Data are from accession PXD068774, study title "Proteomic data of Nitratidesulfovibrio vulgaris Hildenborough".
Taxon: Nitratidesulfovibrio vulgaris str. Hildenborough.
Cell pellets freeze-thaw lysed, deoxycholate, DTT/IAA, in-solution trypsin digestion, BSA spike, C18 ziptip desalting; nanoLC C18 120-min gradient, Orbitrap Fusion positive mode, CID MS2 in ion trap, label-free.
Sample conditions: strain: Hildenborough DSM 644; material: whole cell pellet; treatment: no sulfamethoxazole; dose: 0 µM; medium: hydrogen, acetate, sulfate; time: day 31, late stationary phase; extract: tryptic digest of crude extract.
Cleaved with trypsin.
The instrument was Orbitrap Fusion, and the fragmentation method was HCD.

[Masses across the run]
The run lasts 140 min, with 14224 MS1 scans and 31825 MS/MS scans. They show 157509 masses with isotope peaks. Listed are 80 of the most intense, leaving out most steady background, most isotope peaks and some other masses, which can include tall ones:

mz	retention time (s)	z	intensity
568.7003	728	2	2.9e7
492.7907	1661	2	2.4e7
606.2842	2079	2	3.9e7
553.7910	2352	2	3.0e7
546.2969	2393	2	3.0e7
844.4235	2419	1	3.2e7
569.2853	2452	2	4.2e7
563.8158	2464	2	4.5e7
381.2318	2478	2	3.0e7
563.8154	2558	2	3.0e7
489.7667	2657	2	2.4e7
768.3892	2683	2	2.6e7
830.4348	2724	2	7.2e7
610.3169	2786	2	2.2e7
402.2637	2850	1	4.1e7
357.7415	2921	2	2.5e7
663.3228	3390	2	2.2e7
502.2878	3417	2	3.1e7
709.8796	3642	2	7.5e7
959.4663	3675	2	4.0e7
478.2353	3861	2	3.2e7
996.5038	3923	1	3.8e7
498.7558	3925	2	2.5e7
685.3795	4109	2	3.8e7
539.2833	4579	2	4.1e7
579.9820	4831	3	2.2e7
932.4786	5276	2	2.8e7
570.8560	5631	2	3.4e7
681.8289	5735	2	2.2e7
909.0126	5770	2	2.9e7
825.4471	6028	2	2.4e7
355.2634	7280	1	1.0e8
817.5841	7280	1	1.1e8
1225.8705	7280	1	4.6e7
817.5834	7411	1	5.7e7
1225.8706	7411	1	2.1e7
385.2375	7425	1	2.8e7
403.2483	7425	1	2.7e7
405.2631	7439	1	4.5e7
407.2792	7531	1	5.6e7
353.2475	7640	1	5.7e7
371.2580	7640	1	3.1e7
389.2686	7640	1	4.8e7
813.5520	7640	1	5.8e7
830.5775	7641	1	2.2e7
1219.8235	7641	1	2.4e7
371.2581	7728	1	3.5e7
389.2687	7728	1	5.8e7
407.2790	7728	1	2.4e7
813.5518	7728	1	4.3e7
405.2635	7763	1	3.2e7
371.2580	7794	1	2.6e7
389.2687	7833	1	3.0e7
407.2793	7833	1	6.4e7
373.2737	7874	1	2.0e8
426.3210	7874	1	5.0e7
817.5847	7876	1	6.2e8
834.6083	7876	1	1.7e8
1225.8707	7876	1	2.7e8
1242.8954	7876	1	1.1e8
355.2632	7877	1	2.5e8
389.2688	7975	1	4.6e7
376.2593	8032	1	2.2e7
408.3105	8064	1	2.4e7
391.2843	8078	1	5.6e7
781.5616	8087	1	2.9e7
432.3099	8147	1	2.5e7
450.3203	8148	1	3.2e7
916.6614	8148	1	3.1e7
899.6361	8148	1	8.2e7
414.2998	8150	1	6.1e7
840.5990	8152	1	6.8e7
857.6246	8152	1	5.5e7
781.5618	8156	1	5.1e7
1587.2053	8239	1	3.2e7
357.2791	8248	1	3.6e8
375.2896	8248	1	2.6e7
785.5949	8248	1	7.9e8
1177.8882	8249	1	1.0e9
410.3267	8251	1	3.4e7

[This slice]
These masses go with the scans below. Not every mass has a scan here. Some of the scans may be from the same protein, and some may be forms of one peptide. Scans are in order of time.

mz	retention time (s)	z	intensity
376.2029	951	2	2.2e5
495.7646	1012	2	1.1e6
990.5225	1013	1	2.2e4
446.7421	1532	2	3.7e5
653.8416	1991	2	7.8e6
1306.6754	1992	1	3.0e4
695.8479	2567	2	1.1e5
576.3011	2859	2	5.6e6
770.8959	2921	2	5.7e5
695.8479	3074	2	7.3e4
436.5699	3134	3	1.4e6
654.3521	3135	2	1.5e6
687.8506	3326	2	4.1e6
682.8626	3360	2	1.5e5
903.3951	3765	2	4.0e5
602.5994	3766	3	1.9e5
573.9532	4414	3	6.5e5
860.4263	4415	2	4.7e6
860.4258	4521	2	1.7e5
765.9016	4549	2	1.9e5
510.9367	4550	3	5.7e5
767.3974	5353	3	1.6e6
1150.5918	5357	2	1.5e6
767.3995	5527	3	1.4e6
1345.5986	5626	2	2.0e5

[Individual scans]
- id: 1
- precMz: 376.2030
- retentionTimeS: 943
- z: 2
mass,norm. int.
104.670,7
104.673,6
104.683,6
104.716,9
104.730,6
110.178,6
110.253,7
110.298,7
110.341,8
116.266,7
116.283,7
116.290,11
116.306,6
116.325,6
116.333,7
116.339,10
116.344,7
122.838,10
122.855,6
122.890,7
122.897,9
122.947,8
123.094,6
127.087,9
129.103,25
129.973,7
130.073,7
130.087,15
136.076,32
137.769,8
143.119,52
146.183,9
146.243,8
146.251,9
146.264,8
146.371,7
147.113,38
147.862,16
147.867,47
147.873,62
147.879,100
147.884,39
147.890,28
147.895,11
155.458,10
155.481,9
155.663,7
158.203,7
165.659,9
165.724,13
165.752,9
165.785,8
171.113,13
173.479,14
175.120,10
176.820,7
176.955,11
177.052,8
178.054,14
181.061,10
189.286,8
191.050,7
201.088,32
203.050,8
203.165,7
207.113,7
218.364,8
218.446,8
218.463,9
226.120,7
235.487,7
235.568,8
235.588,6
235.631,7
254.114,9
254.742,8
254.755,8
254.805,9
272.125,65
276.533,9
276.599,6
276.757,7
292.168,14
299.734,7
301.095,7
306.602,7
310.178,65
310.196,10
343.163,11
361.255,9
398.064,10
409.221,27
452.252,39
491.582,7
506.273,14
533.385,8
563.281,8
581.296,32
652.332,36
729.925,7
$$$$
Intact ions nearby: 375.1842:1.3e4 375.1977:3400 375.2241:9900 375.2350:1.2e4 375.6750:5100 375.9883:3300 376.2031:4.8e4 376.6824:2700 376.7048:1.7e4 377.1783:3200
Likeliest peptide: VAEAAYK
Assignment confidence: firm
Source protein: Type I secretion outer membrane protein, TolC family (DVU_1013, Q72DB6)
Identified fragments:
m/z 129.103: y1-H2O
m/z 130.087: y1-NH3
m/z 136.076: immonium Y
m/z 143.119: a2
m/z 147.113: y1
m/z 171.113: b2
m/z 254.114: internal AEA-H2O
m/z 272.125: internal AEA
m/z 292.168: y2-H2O
m/z 310.178: y2
m/z 343.163: internal AEAA
m/z 452.252: y4
m/z 563.281: y5-H2O
m/z 581.296: y5
m/z 652.332: y6

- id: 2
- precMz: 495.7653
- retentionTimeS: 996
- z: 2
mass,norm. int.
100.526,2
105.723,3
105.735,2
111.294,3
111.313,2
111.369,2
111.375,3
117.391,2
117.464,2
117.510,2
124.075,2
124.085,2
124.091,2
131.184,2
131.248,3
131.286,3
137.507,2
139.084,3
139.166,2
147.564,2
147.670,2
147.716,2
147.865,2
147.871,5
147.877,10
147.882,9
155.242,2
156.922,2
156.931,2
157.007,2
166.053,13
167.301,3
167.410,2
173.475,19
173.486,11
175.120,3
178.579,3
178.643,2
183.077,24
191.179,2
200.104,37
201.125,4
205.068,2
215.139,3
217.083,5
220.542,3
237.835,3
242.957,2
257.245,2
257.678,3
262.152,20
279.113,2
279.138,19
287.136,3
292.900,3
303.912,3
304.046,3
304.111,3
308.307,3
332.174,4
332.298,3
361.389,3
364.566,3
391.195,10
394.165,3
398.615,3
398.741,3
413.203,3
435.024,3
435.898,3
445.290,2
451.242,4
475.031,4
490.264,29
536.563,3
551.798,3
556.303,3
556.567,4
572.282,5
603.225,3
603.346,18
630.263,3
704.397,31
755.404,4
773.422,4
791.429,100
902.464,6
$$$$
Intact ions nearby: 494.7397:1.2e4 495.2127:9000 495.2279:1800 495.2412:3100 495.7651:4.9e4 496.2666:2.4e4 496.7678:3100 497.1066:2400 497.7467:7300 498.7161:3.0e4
Likeliest peptide: AQSTLVESR
Assignment confidence: firm
Source protein: Type I secretion outer membrane protein, TolC family (DVU_1013, Q72DB6)
Identified fragments:
m/z 175.120: y1
m/z 183.077: b2-NH3
m/z 200.104: b2
m/z 215.139: internal TL
m/z 217.083: internal ES
m/z 262.152: y2
m/z 287.136: b3
m/z 391.195: y3
m/z 451.242: y8-H2O++
m/z 490.264: y4
m/z 603.346: y5
m/z 704.397: y6
m/z 773.422: y7-H2O
m/z 791.429: y7
m/z 902.464: y8-NH3

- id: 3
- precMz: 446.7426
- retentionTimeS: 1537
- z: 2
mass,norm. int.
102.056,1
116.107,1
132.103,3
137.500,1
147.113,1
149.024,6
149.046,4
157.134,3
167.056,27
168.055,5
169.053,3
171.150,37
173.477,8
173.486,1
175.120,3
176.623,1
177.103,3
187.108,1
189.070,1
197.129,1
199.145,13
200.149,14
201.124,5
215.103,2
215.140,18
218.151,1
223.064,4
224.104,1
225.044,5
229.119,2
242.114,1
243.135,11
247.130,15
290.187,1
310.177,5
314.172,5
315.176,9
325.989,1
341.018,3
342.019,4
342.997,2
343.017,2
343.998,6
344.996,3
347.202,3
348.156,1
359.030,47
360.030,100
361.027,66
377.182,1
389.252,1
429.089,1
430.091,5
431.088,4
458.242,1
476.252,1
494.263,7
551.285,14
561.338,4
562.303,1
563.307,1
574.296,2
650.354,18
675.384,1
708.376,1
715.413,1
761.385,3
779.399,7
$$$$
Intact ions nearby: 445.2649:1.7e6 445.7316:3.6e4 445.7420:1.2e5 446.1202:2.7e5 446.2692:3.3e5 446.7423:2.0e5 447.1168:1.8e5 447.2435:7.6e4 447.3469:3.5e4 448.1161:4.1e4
Likeliest peptide: LEVGPSYK
Assignment confidence: firm
Source protein: Type I secretion outer membrane protein, TolC family (DVU_1013, Q72DB6)
Identified fragments:
m/z 102.056: immonium E
m/z 147.113: y1
m/z 215.140: a2
m/z 243.135: b2
m/z 310.177: y2
m/z 476.252: y4-H2O
m/z 494.263: y4
m/z 551.285: y5
m/z 650.354: y6
m/z 761.385: y7-H2O
m/z 779.399: y7

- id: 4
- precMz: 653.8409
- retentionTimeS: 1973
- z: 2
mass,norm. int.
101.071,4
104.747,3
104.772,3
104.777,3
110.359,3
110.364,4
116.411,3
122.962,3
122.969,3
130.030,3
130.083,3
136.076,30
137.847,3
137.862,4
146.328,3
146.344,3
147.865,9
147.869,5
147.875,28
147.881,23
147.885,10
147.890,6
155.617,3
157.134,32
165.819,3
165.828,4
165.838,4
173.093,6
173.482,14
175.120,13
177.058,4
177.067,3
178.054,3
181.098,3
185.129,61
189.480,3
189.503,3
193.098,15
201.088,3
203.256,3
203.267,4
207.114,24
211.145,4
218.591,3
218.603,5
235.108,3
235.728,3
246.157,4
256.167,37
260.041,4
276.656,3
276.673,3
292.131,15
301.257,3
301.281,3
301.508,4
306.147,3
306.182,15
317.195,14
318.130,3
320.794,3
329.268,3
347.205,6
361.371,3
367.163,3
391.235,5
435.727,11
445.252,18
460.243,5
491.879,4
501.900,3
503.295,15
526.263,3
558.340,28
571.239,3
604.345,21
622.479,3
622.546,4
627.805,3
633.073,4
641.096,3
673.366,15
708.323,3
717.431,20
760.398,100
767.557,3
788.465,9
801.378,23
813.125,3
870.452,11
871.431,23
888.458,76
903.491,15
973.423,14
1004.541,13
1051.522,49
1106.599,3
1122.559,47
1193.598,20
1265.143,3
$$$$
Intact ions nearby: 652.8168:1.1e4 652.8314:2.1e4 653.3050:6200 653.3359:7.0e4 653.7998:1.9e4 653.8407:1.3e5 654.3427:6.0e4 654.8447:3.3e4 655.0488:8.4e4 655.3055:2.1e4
Likeliest peptide: IAAYQSDIQAAR
Assignment confidence: firm
Source protein: Type I secretion outer membrane protein, TolC family (DVU_1013, Q72DB6)
Identified fragments:
m/z 101.071: immonium Q
m/z 136.076: immonium Y
m/z 157.134: a2
m/z 175.120: y1
m/z 185.129: b2
m/z 207.114: internal AY-CO
m/z 235.108: internal AY
m/z 246.157: y2
m/z 256.167: b3
m/z 292.131: internal YQ
m/z 306.147: internal AAY
m/z 317.195: y3
m/z 435.727: y8-H2O++
m/z 445.252: y4
m/z 526.263: y9++
m/z 558.340: y5
m/z 673.366: y6
m/z 760.398: y7
m/z 870.452: y8-H2O
m/z 871.431: y8-NH3
m/z 888.458: y8
m/z 1051.522: y9
m/z 1122.559: y10
m/z 1193.598: y11
Looks chimeric with: EATTDALTGVATR, 2+, precursor 653.34. Ions: b2 201.088, y3 347.205, y5 503.295, y6 604.345, y7 717.431, y8 788.465, y9 903.491, y10 1004.541

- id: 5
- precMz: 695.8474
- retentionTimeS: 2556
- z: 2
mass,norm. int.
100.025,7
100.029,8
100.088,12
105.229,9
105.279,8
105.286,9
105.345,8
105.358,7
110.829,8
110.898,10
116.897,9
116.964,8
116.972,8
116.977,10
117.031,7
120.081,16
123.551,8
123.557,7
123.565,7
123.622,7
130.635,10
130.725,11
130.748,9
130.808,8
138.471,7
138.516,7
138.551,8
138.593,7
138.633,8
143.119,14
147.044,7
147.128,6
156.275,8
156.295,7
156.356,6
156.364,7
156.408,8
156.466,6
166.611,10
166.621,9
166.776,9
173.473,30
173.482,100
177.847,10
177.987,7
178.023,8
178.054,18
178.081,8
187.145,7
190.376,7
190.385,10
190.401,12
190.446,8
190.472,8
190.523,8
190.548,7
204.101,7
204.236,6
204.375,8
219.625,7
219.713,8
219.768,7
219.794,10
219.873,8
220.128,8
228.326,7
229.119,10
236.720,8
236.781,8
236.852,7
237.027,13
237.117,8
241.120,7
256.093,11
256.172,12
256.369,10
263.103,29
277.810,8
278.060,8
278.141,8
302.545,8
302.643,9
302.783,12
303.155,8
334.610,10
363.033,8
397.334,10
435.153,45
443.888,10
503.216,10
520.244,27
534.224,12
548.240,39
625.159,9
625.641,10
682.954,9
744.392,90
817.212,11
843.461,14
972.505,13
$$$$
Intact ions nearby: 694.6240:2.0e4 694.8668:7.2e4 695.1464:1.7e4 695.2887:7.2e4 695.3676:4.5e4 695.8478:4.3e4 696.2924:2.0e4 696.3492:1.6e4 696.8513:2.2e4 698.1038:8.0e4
Likeliest peptide: LTGM(ox)EVPTELER
Assignment confidence: good
Source protein: Type I secretion outer membrane protein, TolC family (DVU_1013, Q72DB6)
Identified fragments:
m/z 187.145: a2
m/z 520.244: a5
m/z 548.240: b5
m/z 744.392: y6
m/z 843.461: y7
m/z 972.505: y8

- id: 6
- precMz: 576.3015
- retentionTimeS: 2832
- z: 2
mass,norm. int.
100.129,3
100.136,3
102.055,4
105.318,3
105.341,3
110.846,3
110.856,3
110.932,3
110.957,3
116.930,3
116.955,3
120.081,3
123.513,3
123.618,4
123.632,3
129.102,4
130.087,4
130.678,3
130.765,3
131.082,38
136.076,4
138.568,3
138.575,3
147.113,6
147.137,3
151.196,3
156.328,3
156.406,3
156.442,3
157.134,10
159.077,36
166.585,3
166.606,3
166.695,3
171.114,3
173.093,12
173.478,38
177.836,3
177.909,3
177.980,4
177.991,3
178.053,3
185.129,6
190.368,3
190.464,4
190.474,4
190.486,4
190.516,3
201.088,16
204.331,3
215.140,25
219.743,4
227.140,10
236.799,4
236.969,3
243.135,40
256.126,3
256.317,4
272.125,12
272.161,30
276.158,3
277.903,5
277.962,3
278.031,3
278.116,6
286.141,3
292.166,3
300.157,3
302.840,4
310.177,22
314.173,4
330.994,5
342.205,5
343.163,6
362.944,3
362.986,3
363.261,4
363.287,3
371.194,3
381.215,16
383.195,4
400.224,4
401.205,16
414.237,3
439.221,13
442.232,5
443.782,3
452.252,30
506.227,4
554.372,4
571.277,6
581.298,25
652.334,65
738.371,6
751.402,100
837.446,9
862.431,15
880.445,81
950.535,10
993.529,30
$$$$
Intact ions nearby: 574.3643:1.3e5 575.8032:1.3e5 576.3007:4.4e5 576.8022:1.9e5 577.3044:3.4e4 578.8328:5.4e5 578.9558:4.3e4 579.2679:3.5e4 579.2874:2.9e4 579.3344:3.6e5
Against scan 1, the neutral mass is about 400.20 Da heavier. Shared peaks include that scan's y1, y2, y4, y5 and y6.
Likeliest peptide: SALEVAEAAYK
Assignment confidence: firm
Source protein: Type I secretion outer membrane protein, TolC family (DVU_1013, Q72DB6)
Identified fragments:
m/z 102.055: immonium E
m/z 129.102: y1-H2O
m/z 130.087: y1-NH3
m/z 131.082: a2
m/z 136.076: immonium Y
m/z 147.113: y1
m/z 157.134: internal AL-CO
m/z 159.077: b2
m/z 171.114: internal VA
m/z 173.093: internal AE-CO
m/z 185.129: internal AL
m/z 201.088: internal AE
m/z 215.140: internal LE-CO
m/z 243.135: internal LE
m/z 272.125: internal AEA
m/z 272.161: b3
m/z 292.166: y2-H2O
m/z 300.157: internal EVA
m/z 310.177: y2
m/z 314.173: internal ALE
m/z 342.205: internal LEV
m/z 343.163: internal AEAA
m/z 371.194: internal VAEA
m/z 381.215: y3
m/z 383.195: b4-H2O
m/z 401.205: b4
m/z 452.252: y4
m/z 581.298: y5
m/z 652.334: y6
m/z 751.402: y7
m/z 862.431: y8-H2O
m/z 880.445: y8
m/z 993.529: y9

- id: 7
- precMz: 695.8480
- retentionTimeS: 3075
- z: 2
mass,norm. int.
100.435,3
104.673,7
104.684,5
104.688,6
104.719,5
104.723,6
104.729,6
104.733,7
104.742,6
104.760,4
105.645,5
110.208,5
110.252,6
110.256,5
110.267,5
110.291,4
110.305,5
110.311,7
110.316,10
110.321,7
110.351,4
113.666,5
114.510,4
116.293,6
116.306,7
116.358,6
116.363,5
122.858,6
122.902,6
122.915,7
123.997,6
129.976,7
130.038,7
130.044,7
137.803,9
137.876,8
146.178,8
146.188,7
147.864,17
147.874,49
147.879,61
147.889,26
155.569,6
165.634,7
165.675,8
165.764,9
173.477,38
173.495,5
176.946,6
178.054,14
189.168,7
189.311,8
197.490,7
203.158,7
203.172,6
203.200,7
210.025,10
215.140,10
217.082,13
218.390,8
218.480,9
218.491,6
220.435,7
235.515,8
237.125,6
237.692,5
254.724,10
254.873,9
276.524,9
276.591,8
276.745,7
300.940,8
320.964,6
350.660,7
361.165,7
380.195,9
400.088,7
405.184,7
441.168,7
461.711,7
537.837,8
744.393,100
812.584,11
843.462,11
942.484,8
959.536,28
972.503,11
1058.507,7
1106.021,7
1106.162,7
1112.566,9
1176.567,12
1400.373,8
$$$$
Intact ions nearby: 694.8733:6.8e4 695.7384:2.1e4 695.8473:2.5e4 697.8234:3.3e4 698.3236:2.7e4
Same precursor as scan 5, but 9 min later. Shared peaks include scan 5's y6, y7 and y8.
Likeliest peptide: LTGM(ox)EVPTELER
Assignment confidence: good
Source protein: Type I secretion outer membrane protein, TolC family (DVU_1013, Q72DB6)
Identified fragments:
m/z 215.140: b2
m/z 744.393: y6
m/z 843.462: y7
m/z 972.503: y8
m/z 1112.566: y10-CH4SO
m/z 1176.567: y10

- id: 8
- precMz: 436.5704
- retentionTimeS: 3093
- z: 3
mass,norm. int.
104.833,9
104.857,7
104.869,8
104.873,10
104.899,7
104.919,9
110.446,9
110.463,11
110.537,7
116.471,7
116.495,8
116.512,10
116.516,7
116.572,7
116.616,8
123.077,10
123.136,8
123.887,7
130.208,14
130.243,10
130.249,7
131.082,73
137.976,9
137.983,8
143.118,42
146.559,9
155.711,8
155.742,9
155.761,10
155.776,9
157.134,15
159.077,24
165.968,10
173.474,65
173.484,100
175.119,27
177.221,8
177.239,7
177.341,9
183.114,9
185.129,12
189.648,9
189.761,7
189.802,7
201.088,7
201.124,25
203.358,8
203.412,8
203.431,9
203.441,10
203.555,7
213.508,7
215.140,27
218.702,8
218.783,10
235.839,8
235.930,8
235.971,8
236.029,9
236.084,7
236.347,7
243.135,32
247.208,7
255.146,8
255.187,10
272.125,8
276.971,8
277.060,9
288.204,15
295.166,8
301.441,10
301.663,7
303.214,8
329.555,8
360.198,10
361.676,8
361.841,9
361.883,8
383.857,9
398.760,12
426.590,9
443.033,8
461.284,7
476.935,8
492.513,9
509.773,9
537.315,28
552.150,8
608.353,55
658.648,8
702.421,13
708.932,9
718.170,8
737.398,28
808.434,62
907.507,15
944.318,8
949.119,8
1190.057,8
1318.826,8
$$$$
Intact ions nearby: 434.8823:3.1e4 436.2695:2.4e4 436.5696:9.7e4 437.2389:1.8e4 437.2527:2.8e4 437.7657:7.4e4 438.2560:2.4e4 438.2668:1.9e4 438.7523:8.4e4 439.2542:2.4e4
Against scan 6, the neutral mass is about 156.10 Da heavier. Shared peaks include scan 6's b2. Shifted by that mass: that scan's y1 to 303.214 (y2 here), y3 to 537.315 (y4 here), y4 to 608.353 (y5 here), y5 to 737.398 (y6 here), y6 to 808.434 (y7 here).
Likeliest peptide: SALEVAEAAYKR
Assignment confidence: firm
Source protein: Type I secretion outer membrane protein, TolC family (DVU_1013, Q72DB6)
Identified fragments:
m/z 131.082: a2
m/z 159.077: b2
m/z 175.119: y1
m/z 272.125: internal AEA
m/z 303.214: y2
m/z 360.198: y6-H2O++
m/z 509.773: y9-H2O++
m/z 537.315: y4
m/z 608.353: y5
m/z 737.398: y6
m/z 808.434: y7
m/z 907.507: y8

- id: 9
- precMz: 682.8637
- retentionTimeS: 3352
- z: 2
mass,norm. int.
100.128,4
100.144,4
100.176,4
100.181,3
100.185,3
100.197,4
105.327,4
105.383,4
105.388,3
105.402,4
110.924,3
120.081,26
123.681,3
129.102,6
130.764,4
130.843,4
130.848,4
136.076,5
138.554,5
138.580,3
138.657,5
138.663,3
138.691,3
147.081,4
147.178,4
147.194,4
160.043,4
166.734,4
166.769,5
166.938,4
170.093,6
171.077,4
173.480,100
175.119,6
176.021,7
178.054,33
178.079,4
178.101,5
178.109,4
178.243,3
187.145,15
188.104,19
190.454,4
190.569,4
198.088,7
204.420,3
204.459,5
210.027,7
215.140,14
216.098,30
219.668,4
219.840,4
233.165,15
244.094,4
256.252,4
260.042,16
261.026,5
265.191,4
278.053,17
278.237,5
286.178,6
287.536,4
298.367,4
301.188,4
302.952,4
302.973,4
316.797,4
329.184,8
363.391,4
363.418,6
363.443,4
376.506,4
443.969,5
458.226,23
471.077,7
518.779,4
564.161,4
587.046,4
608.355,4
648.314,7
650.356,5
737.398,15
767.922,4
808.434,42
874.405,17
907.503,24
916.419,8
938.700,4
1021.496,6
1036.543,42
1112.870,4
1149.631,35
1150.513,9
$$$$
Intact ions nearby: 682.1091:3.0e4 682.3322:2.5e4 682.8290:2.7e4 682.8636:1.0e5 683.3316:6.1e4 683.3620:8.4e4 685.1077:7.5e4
Compared with scan 8, this peptide measures about 57.02 Da heavier. The peaks in common include scan 8's y1, y5, y6, y7 and y8. Shifted by that mass: scan 8's b2 to 216.098.
Likeliest peptide: (cam)-SALEVAEAAYKR
Assignment confidence: fair
Source protein: Type I secretion outer membrane protein, TolC family (DVU_1013, Q72DB6), if the peptide is right
Identified fragments:
m/z 136.076: immonium Y
m/z 175.119: y1
m/z 188.104: a2
m/z 198.088: b2-H2O
m/z 216.098: b2
m/z 301.188: a3
m/z 329.184: b3
m/z 458.226: b4
m/z 518.779: y9++
m/z 608.355: y5
m/z 737.398: y6
m/z 808.434: y7
m/z 907.503: y8
m/z 1036.543: y9
m/z 1149.631: y10

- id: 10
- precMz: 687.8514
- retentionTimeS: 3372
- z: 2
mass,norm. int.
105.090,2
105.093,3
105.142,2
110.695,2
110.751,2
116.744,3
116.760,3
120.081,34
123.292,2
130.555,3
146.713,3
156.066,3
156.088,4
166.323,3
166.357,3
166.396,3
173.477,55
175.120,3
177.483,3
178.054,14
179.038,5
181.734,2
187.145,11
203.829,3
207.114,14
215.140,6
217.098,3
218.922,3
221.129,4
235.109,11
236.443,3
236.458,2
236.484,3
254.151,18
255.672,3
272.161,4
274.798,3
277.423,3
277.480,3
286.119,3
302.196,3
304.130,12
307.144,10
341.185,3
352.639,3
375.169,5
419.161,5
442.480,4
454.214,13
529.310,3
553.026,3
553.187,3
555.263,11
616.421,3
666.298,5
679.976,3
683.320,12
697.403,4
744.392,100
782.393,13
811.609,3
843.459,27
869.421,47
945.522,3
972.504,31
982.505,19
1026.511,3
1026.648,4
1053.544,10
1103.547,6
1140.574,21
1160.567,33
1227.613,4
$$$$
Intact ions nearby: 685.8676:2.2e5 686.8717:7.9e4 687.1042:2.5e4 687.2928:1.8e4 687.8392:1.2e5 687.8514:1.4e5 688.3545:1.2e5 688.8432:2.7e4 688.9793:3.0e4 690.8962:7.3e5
Relative to scan 5, this peptide measures about 15.99 Da lighter. The peaks in common include that scan's y6, y7 and y8.
Likeliest peptide: LTGMEVPTELER
Assignment confidence: firm
Source protein: Type I secretion outer membrane protein, TolC family (DVU_1013, Q72DB6)
Identified fragments:
m/z 175.120: y1
m/z 187.145: a2
m/z 215.140: b2
m/z 254.151: b3-H2O
m/z 272.161: b3
m/z 419.161: internal TGME
m/z 744.392: y6
m/z 843.459: y7
m/z 972.504: y8
m/z 1103.547: y9
m/z 1160.567: y10
Looks chimeric with: FSSALSVQTFC(cam)K, 2+, precursor 687.84. Ions: b2 235.109, y2 307.144, y3 454.214, y4 555.263, y5 683.320, y6 782.393, y7 869.421, y8 982.505, y9 1053.544, y10 1140.574, y11 1227.613

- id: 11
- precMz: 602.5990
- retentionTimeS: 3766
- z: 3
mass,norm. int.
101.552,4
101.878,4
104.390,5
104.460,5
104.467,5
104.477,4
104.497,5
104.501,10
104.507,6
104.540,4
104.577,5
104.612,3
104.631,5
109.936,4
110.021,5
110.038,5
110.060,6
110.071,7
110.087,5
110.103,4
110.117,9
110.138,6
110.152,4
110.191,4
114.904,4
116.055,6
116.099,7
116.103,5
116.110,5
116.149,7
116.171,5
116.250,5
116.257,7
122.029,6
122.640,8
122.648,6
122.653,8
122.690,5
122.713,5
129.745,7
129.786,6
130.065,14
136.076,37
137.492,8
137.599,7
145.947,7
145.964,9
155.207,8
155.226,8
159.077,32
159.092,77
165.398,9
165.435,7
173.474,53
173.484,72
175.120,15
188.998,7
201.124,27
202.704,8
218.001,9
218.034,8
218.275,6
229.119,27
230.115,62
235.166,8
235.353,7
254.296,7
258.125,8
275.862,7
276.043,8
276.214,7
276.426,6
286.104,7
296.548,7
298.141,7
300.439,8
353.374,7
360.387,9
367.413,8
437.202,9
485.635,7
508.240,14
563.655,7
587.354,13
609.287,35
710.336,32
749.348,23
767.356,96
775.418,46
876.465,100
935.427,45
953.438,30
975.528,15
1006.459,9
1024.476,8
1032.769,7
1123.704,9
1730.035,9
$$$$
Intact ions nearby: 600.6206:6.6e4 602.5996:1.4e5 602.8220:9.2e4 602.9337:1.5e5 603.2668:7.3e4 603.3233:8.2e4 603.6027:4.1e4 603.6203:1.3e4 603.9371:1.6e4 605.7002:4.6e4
Likeliest peptide: VESSESYAWGTTAMMR
Assignment confidence: firm
Source protein: Type I secretion outer membrane protein, TolC family (DVU_1013, Q72DB6)
Identified fragments:
m/z 136.076: immonium Y
m/z 159.092: immonium W
m/z 175.120: y1
m/z 201.124: a2
m/z 229.119: b2
m/z 298.141: b3-H2O
m/z 437.202: y3
m/z 508.240: y4
m/z 609.287: y5
m/z 710.336: y6
m/z 749.348: y7-H2O
m/z 767.356: y7
m/z 935.427: y8-H2O
m/z 953.438: y8
m/z 1006.459: y9-H2O
m/z 1024.476: y9
Looks chimeric with: TGAVTGMEALVR, 2+, precursor 602.82. Ions: b2 159.077, b3 230.115, y5 587.354, y7 775.418, y8 876.465, y9 975.528

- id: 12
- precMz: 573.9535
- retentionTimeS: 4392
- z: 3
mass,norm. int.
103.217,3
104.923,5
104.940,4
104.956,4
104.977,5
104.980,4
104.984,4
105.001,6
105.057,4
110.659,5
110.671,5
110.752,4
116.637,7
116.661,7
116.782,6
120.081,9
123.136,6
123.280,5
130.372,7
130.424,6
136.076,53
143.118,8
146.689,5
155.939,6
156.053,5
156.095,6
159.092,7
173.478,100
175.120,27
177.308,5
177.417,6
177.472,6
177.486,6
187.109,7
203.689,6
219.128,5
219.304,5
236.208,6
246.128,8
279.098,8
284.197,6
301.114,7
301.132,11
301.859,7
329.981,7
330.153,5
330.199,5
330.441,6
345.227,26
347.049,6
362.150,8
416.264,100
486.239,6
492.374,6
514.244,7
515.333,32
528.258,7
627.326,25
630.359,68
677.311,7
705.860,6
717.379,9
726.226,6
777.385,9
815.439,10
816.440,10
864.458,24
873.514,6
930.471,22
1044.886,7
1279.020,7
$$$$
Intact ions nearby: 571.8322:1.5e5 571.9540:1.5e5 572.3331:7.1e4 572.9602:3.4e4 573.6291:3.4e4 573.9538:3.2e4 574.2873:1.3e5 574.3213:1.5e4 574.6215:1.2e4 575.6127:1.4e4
Likeliest peptide: VNWNIYDGGADVAAVR
Assignment confidence: firm
Source protein: Type I secretion outer membrane protein, TolC family (DVU_1013, Q72DB6)
Identified fragments:
m/z 136.076: immonium Y
m/z 159.092: immonium W
m/z 175.120: y1
m/z 279.098: internal YD
m/z 301.114: internal DGGA
m/z 301.132: internal NW
m/z 345.227: y3
m/z 416.264: y4
m/z 514.244: b4
m/z 515.333: y5
m/z 528.258: internal NWNI
m/z 627.326: b5
m/z 630.359: y6
m/z 815.439: y9
m/z 816.440: y9 M+1
m/z 930.471: y10

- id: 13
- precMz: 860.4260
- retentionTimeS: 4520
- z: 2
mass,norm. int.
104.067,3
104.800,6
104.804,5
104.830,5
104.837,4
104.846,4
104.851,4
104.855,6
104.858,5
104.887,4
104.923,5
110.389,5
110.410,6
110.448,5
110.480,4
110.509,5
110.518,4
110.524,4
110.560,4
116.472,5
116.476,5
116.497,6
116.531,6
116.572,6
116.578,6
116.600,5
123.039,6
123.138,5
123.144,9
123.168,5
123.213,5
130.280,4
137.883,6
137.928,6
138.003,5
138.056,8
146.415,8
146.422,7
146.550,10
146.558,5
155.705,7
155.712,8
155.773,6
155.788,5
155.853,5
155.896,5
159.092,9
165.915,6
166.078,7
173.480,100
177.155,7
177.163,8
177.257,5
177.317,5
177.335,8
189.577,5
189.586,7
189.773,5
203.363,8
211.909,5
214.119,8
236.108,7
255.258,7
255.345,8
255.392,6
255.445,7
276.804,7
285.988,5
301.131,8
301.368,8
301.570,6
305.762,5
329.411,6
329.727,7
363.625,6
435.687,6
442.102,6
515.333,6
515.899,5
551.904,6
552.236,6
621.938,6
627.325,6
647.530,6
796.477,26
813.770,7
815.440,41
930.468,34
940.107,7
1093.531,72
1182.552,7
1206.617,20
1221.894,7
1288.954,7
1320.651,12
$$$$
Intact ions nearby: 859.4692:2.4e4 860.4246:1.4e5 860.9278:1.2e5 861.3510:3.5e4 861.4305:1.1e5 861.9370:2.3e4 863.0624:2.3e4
The same neutral mass as scan 12, at another charge, but 2 min later. Recurring here: that scan's b5, y5, y9 and y10.
Likeliest peptide: VNWNIYDGGADVAAVR
Assignment confidence: good
Source protein: Type I secretion outer membrane protein, TolC family (DVU_1013, Q72DB6)
Identified fragments:
m/z 159.092: immonium W
m/z 214.119: b2
m/z 515.333: y5
m/z 627.325: b5
m/z 815.440: y9
m/z 930.468: y10
m/z 1093.531: y11
m/z 1206.617: y12
m/z 1320.651: y13

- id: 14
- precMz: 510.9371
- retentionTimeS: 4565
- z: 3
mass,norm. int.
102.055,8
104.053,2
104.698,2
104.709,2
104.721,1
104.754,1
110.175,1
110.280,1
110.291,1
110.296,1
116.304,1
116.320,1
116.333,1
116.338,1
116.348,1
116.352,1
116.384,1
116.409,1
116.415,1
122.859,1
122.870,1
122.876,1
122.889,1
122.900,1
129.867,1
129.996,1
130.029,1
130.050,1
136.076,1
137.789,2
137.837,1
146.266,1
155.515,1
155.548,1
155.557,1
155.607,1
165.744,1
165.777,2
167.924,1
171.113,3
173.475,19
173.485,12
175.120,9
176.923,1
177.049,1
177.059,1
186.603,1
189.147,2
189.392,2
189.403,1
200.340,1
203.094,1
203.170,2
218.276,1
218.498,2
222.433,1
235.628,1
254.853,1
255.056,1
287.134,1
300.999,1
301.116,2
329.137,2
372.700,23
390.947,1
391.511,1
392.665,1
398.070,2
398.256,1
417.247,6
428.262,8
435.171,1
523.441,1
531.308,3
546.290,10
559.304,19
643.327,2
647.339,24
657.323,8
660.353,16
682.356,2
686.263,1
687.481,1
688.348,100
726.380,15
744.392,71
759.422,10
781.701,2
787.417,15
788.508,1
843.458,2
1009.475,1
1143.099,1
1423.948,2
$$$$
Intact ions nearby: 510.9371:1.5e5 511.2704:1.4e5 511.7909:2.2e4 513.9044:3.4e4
Relative to scan 10, the neutral mass is about 156.10 Da heavier. The peaks in common include that scan's y1, y6 and y7. Moved by the same mass: that scan's b3 to 428.262 (b4 here).
Likeliest peptide: RLTGMEVPTELER
Assignment confidence: firm
Source protein: Type I secretion outer membrane protein, TolC family (DVU_1013, Q72DB6)
Identified fragments:
m/z 102.055: immonium E
m/z 104.053: immonium M
m/z 175.120: y1
m/z 287.134: y2-NH3
m/z 372.700: y6++
m/z 417.247: y3
m/z 428.262: b4
m/z 531.308: a5
m/z 546.290: y4
m/z 559.304: b5
m/z 647.339: y5
m/z 660.353: a6
m/z 688.348: b6
m/z 726.380: y6-H2O
m/z 744.392: y6
m/z 759.422: a7
m/z 787.417: b7
m/z 843.458: y7

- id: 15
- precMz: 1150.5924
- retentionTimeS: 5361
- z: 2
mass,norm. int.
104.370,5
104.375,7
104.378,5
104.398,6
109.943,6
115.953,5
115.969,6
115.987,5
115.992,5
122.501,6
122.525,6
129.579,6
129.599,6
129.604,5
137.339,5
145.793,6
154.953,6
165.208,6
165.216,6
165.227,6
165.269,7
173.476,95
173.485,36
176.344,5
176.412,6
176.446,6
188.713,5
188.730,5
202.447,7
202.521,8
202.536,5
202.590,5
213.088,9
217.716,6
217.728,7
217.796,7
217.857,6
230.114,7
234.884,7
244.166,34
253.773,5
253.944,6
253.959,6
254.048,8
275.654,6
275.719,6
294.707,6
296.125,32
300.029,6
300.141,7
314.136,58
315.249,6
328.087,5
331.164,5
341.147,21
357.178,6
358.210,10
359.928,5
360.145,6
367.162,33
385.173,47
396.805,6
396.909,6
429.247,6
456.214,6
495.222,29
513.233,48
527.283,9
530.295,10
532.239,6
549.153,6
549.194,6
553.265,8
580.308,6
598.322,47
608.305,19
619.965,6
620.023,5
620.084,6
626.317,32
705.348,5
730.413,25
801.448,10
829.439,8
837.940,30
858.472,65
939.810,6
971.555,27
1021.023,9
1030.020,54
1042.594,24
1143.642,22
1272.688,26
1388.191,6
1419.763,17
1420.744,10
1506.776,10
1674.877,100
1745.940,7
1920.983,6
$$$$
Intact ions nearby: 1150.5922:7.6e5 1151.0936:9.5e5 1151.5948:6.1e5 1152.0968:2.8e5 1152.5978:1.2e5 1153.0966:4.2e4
Likeliest peptide: AGIPDTAPASFETALGASLTANPK
Assignment confidence: firm
Source protein: Type I secretion outer membrane protein, TolC family (DVU_1013, Q72DB6)
Identified fragments:
m/z 244.166: y2
m/z 296.125: internal PDT-H2O
m/z 314.136: internal PDT
m/z 358.210: y3
m/z 385.173: internal PDTA
m/z 429.247: y4
m/z 530.295: y5
m/z 532.239: internal PASFE
m/z 553.265: internal PDTAPA
m/z 598.322: a7
m/z 608.305: b7-H2O
m/z 626.317: b7
m/z 730.413: y7
m/z 801.448: y8
m/z 837.940: y17++
m/z 858.472: y9
m/z 971.555: y10
m/z 1021.023: y21-H2O++
m/z 1030.020: y21++
m/z 1042.594: y11
m/z 1143.642: y12
m/z 1272.688: y13
m/z 1419.763: y14
m/z 1506.776: y15
m/z 1674.877: y17

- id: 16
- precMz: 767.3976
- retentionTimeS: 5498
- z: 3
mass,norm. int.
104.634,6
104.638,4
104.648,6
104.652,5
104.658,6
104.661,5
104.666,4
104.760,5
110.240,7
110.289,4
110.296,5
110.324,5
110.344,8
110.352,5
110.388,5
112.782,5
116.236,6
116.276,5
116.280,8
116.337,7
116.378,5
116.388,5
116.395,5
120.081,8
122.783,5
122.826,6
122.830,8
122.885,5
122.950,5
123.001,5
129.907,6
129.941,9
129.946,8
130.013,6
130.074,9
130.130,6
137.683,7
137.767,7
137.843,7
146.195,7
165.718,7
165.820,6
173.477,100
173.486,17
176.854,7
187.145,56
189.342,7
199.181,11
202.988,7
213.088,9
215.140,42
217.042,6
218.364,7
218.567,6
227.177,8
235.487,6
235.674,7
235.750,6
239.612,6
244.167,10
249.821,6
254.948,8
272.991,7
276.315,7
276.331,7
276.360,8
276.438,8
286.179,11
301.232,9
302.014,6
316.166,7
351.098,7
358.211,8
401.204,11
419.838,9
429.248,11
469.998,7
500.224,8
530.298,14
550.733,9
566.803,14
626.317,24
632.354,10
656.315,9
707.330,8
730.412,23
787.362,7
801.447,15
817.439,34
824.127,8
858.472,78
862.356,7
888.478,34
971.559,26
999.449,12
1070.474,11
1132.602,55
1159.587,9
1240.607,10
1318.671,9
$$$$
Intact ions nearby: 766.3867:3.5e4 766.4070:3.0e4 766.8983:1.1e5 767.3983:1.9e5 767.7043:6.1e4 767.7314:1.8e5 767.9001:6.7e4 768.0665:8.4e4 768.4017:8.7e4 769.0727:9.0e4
Same neutral mass as scan 15, in a different charge state, but 2 min later. The peaks in common include that scan's y2, y3, y4, y5, y7, y8, y9 and y10.
Likeliest peptide: AGIPDTAPASFETALGASLTANPK
Assignment confidence: good
Source protein: Type I secretion outer membrane protein, TolC family (DVU_1013, Q72DB6)
Identified fragments:
m/z 120.081: immonium F
m/z 244.167: y2
m/z 358.211: y3
m/z 429.248: y4
m/z 530.298: y5
m/z 626.317: b7
m/z 730.412: y7
m/z 801.447: y8
m/z 858.472: y9
m/z 971.559: y10
Looks chimeric with: TLADPFAGQLNMVR, 2+, precursor 766.90. Ions: b2 215.140, b3 286.179, b4 401.204, y5 632.354, y7 817.439, y8 888.478, y10 1132.602, y12 1318.671

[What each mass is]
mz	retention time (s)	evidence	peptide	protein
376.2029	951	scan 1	VAEAAYK	Type I secretion outer membrane protein, TolC family (Q72DB6)
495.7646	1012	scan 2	AQSTLVESR	Type I secretion outer membrane protein, TolC family (Q72DB6)
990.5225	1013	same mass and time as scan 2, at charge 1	AQSTLVESR	Type I secretion outer membrane protein, TolC family (Q72DB6)
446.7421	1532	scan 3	LEVGPSYK	Type I secretion outer membrane protein, TolC family (Q72DB6)
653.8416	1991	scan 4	IAAYQSDIQAAR	Type I secretion outer membrane protein, TolC family (Q72DB6)
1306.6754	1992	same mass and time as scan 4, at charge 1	IAAYQSDIQAAR	Type I secretion outer membrane protein, TolC family (Q72DB6)
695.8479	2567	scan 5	LTGM(ox)EVPTELER	Type I secretion outer membrane protein, TolC family (Q72DB6)
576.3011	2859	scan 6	SALEVAEAAYK	Type I secretion outer membrane protein, TolC family (Q72DB6)
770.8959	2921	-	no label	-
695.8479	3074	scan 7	LTGM(ox)EVPTELER	Type I secretion outer membrane protein, TolC family (Q72DB6)
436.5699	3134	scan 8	SALEVAEAAYKR	Type I secretion outer membrane protein, TolC family (Q72DB6)
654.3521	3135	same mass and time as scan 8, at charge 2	SALEVAEAAYKR	Type I secretion outer membrane protein, TolC family (Q72DB6)
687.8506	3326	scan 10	LTGMEVPTELER	Type I secretion outer membrane protein, TolC family (Q72DB6)
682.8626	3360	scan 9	(cam)-SALEVAEAAYKR (uncertain)	Type I secretion outer membrane protein, TolC family (Q72DB6), if the peptide is right
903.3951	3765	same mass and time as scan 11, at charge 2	VESSESYAWGTTAMMR	Type I secretion outer membrane protein, TolC family (Q72DB6)
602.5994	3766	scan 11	VESSESYAWGTTAMMR	Type I secretion outer membrane protein, TolC family (Q72DB6)
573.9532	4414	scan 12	VNWNIYDGGADVAAVR	Type I secretion outer membrane protein, TolC family (Q72DB6)
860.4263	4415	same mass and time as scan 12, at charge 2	VNWNIYDGGADVAAVR	Type I secretion outer membrane protein, TolC family (Q72DB6)
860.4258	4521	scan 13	VNWNIYDGGADVAAVR	Type I secretion outer membrane protein, TolC family (Q72DB6)
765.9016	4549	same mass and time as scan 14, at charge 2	RLTGMEVPTELER	Type I secretion outer membrane protein, TolC family (Q72DB6)
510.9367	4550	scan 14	RLTGMEVPTELER	Type I secretion outer membrane protein, TolC family (Q72DB6)
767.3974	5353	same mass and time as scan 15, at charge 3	AGIPDTAPASFETALGASLTANPK	Type I secretion outer membrane protein, TolC family (Q72DB6)
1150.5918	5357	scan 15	AGIPDTAPASFETALGASLTANPK	Type I secretion outer membrane protein, TolC family (Q72DB6)
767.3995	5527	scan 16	AGIPDTAPASFETALGASLTANPK	Type I secretion outer membrane protein, TolC family (Q72DB6)
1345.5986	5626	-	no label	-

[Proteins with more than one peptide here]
- Scans 1, 2, 3, 4, 5, 6, 7, 8, 10, 11, 12, 13, 14, 15 and 16: 11 peptides of Type I secretion outer membrane protein, TolC family (DVU_1013, Q72DB6). These scans cover residues 206-274, 290-297 and 300-331 of its 456 residues. Scan 9 may belong here too.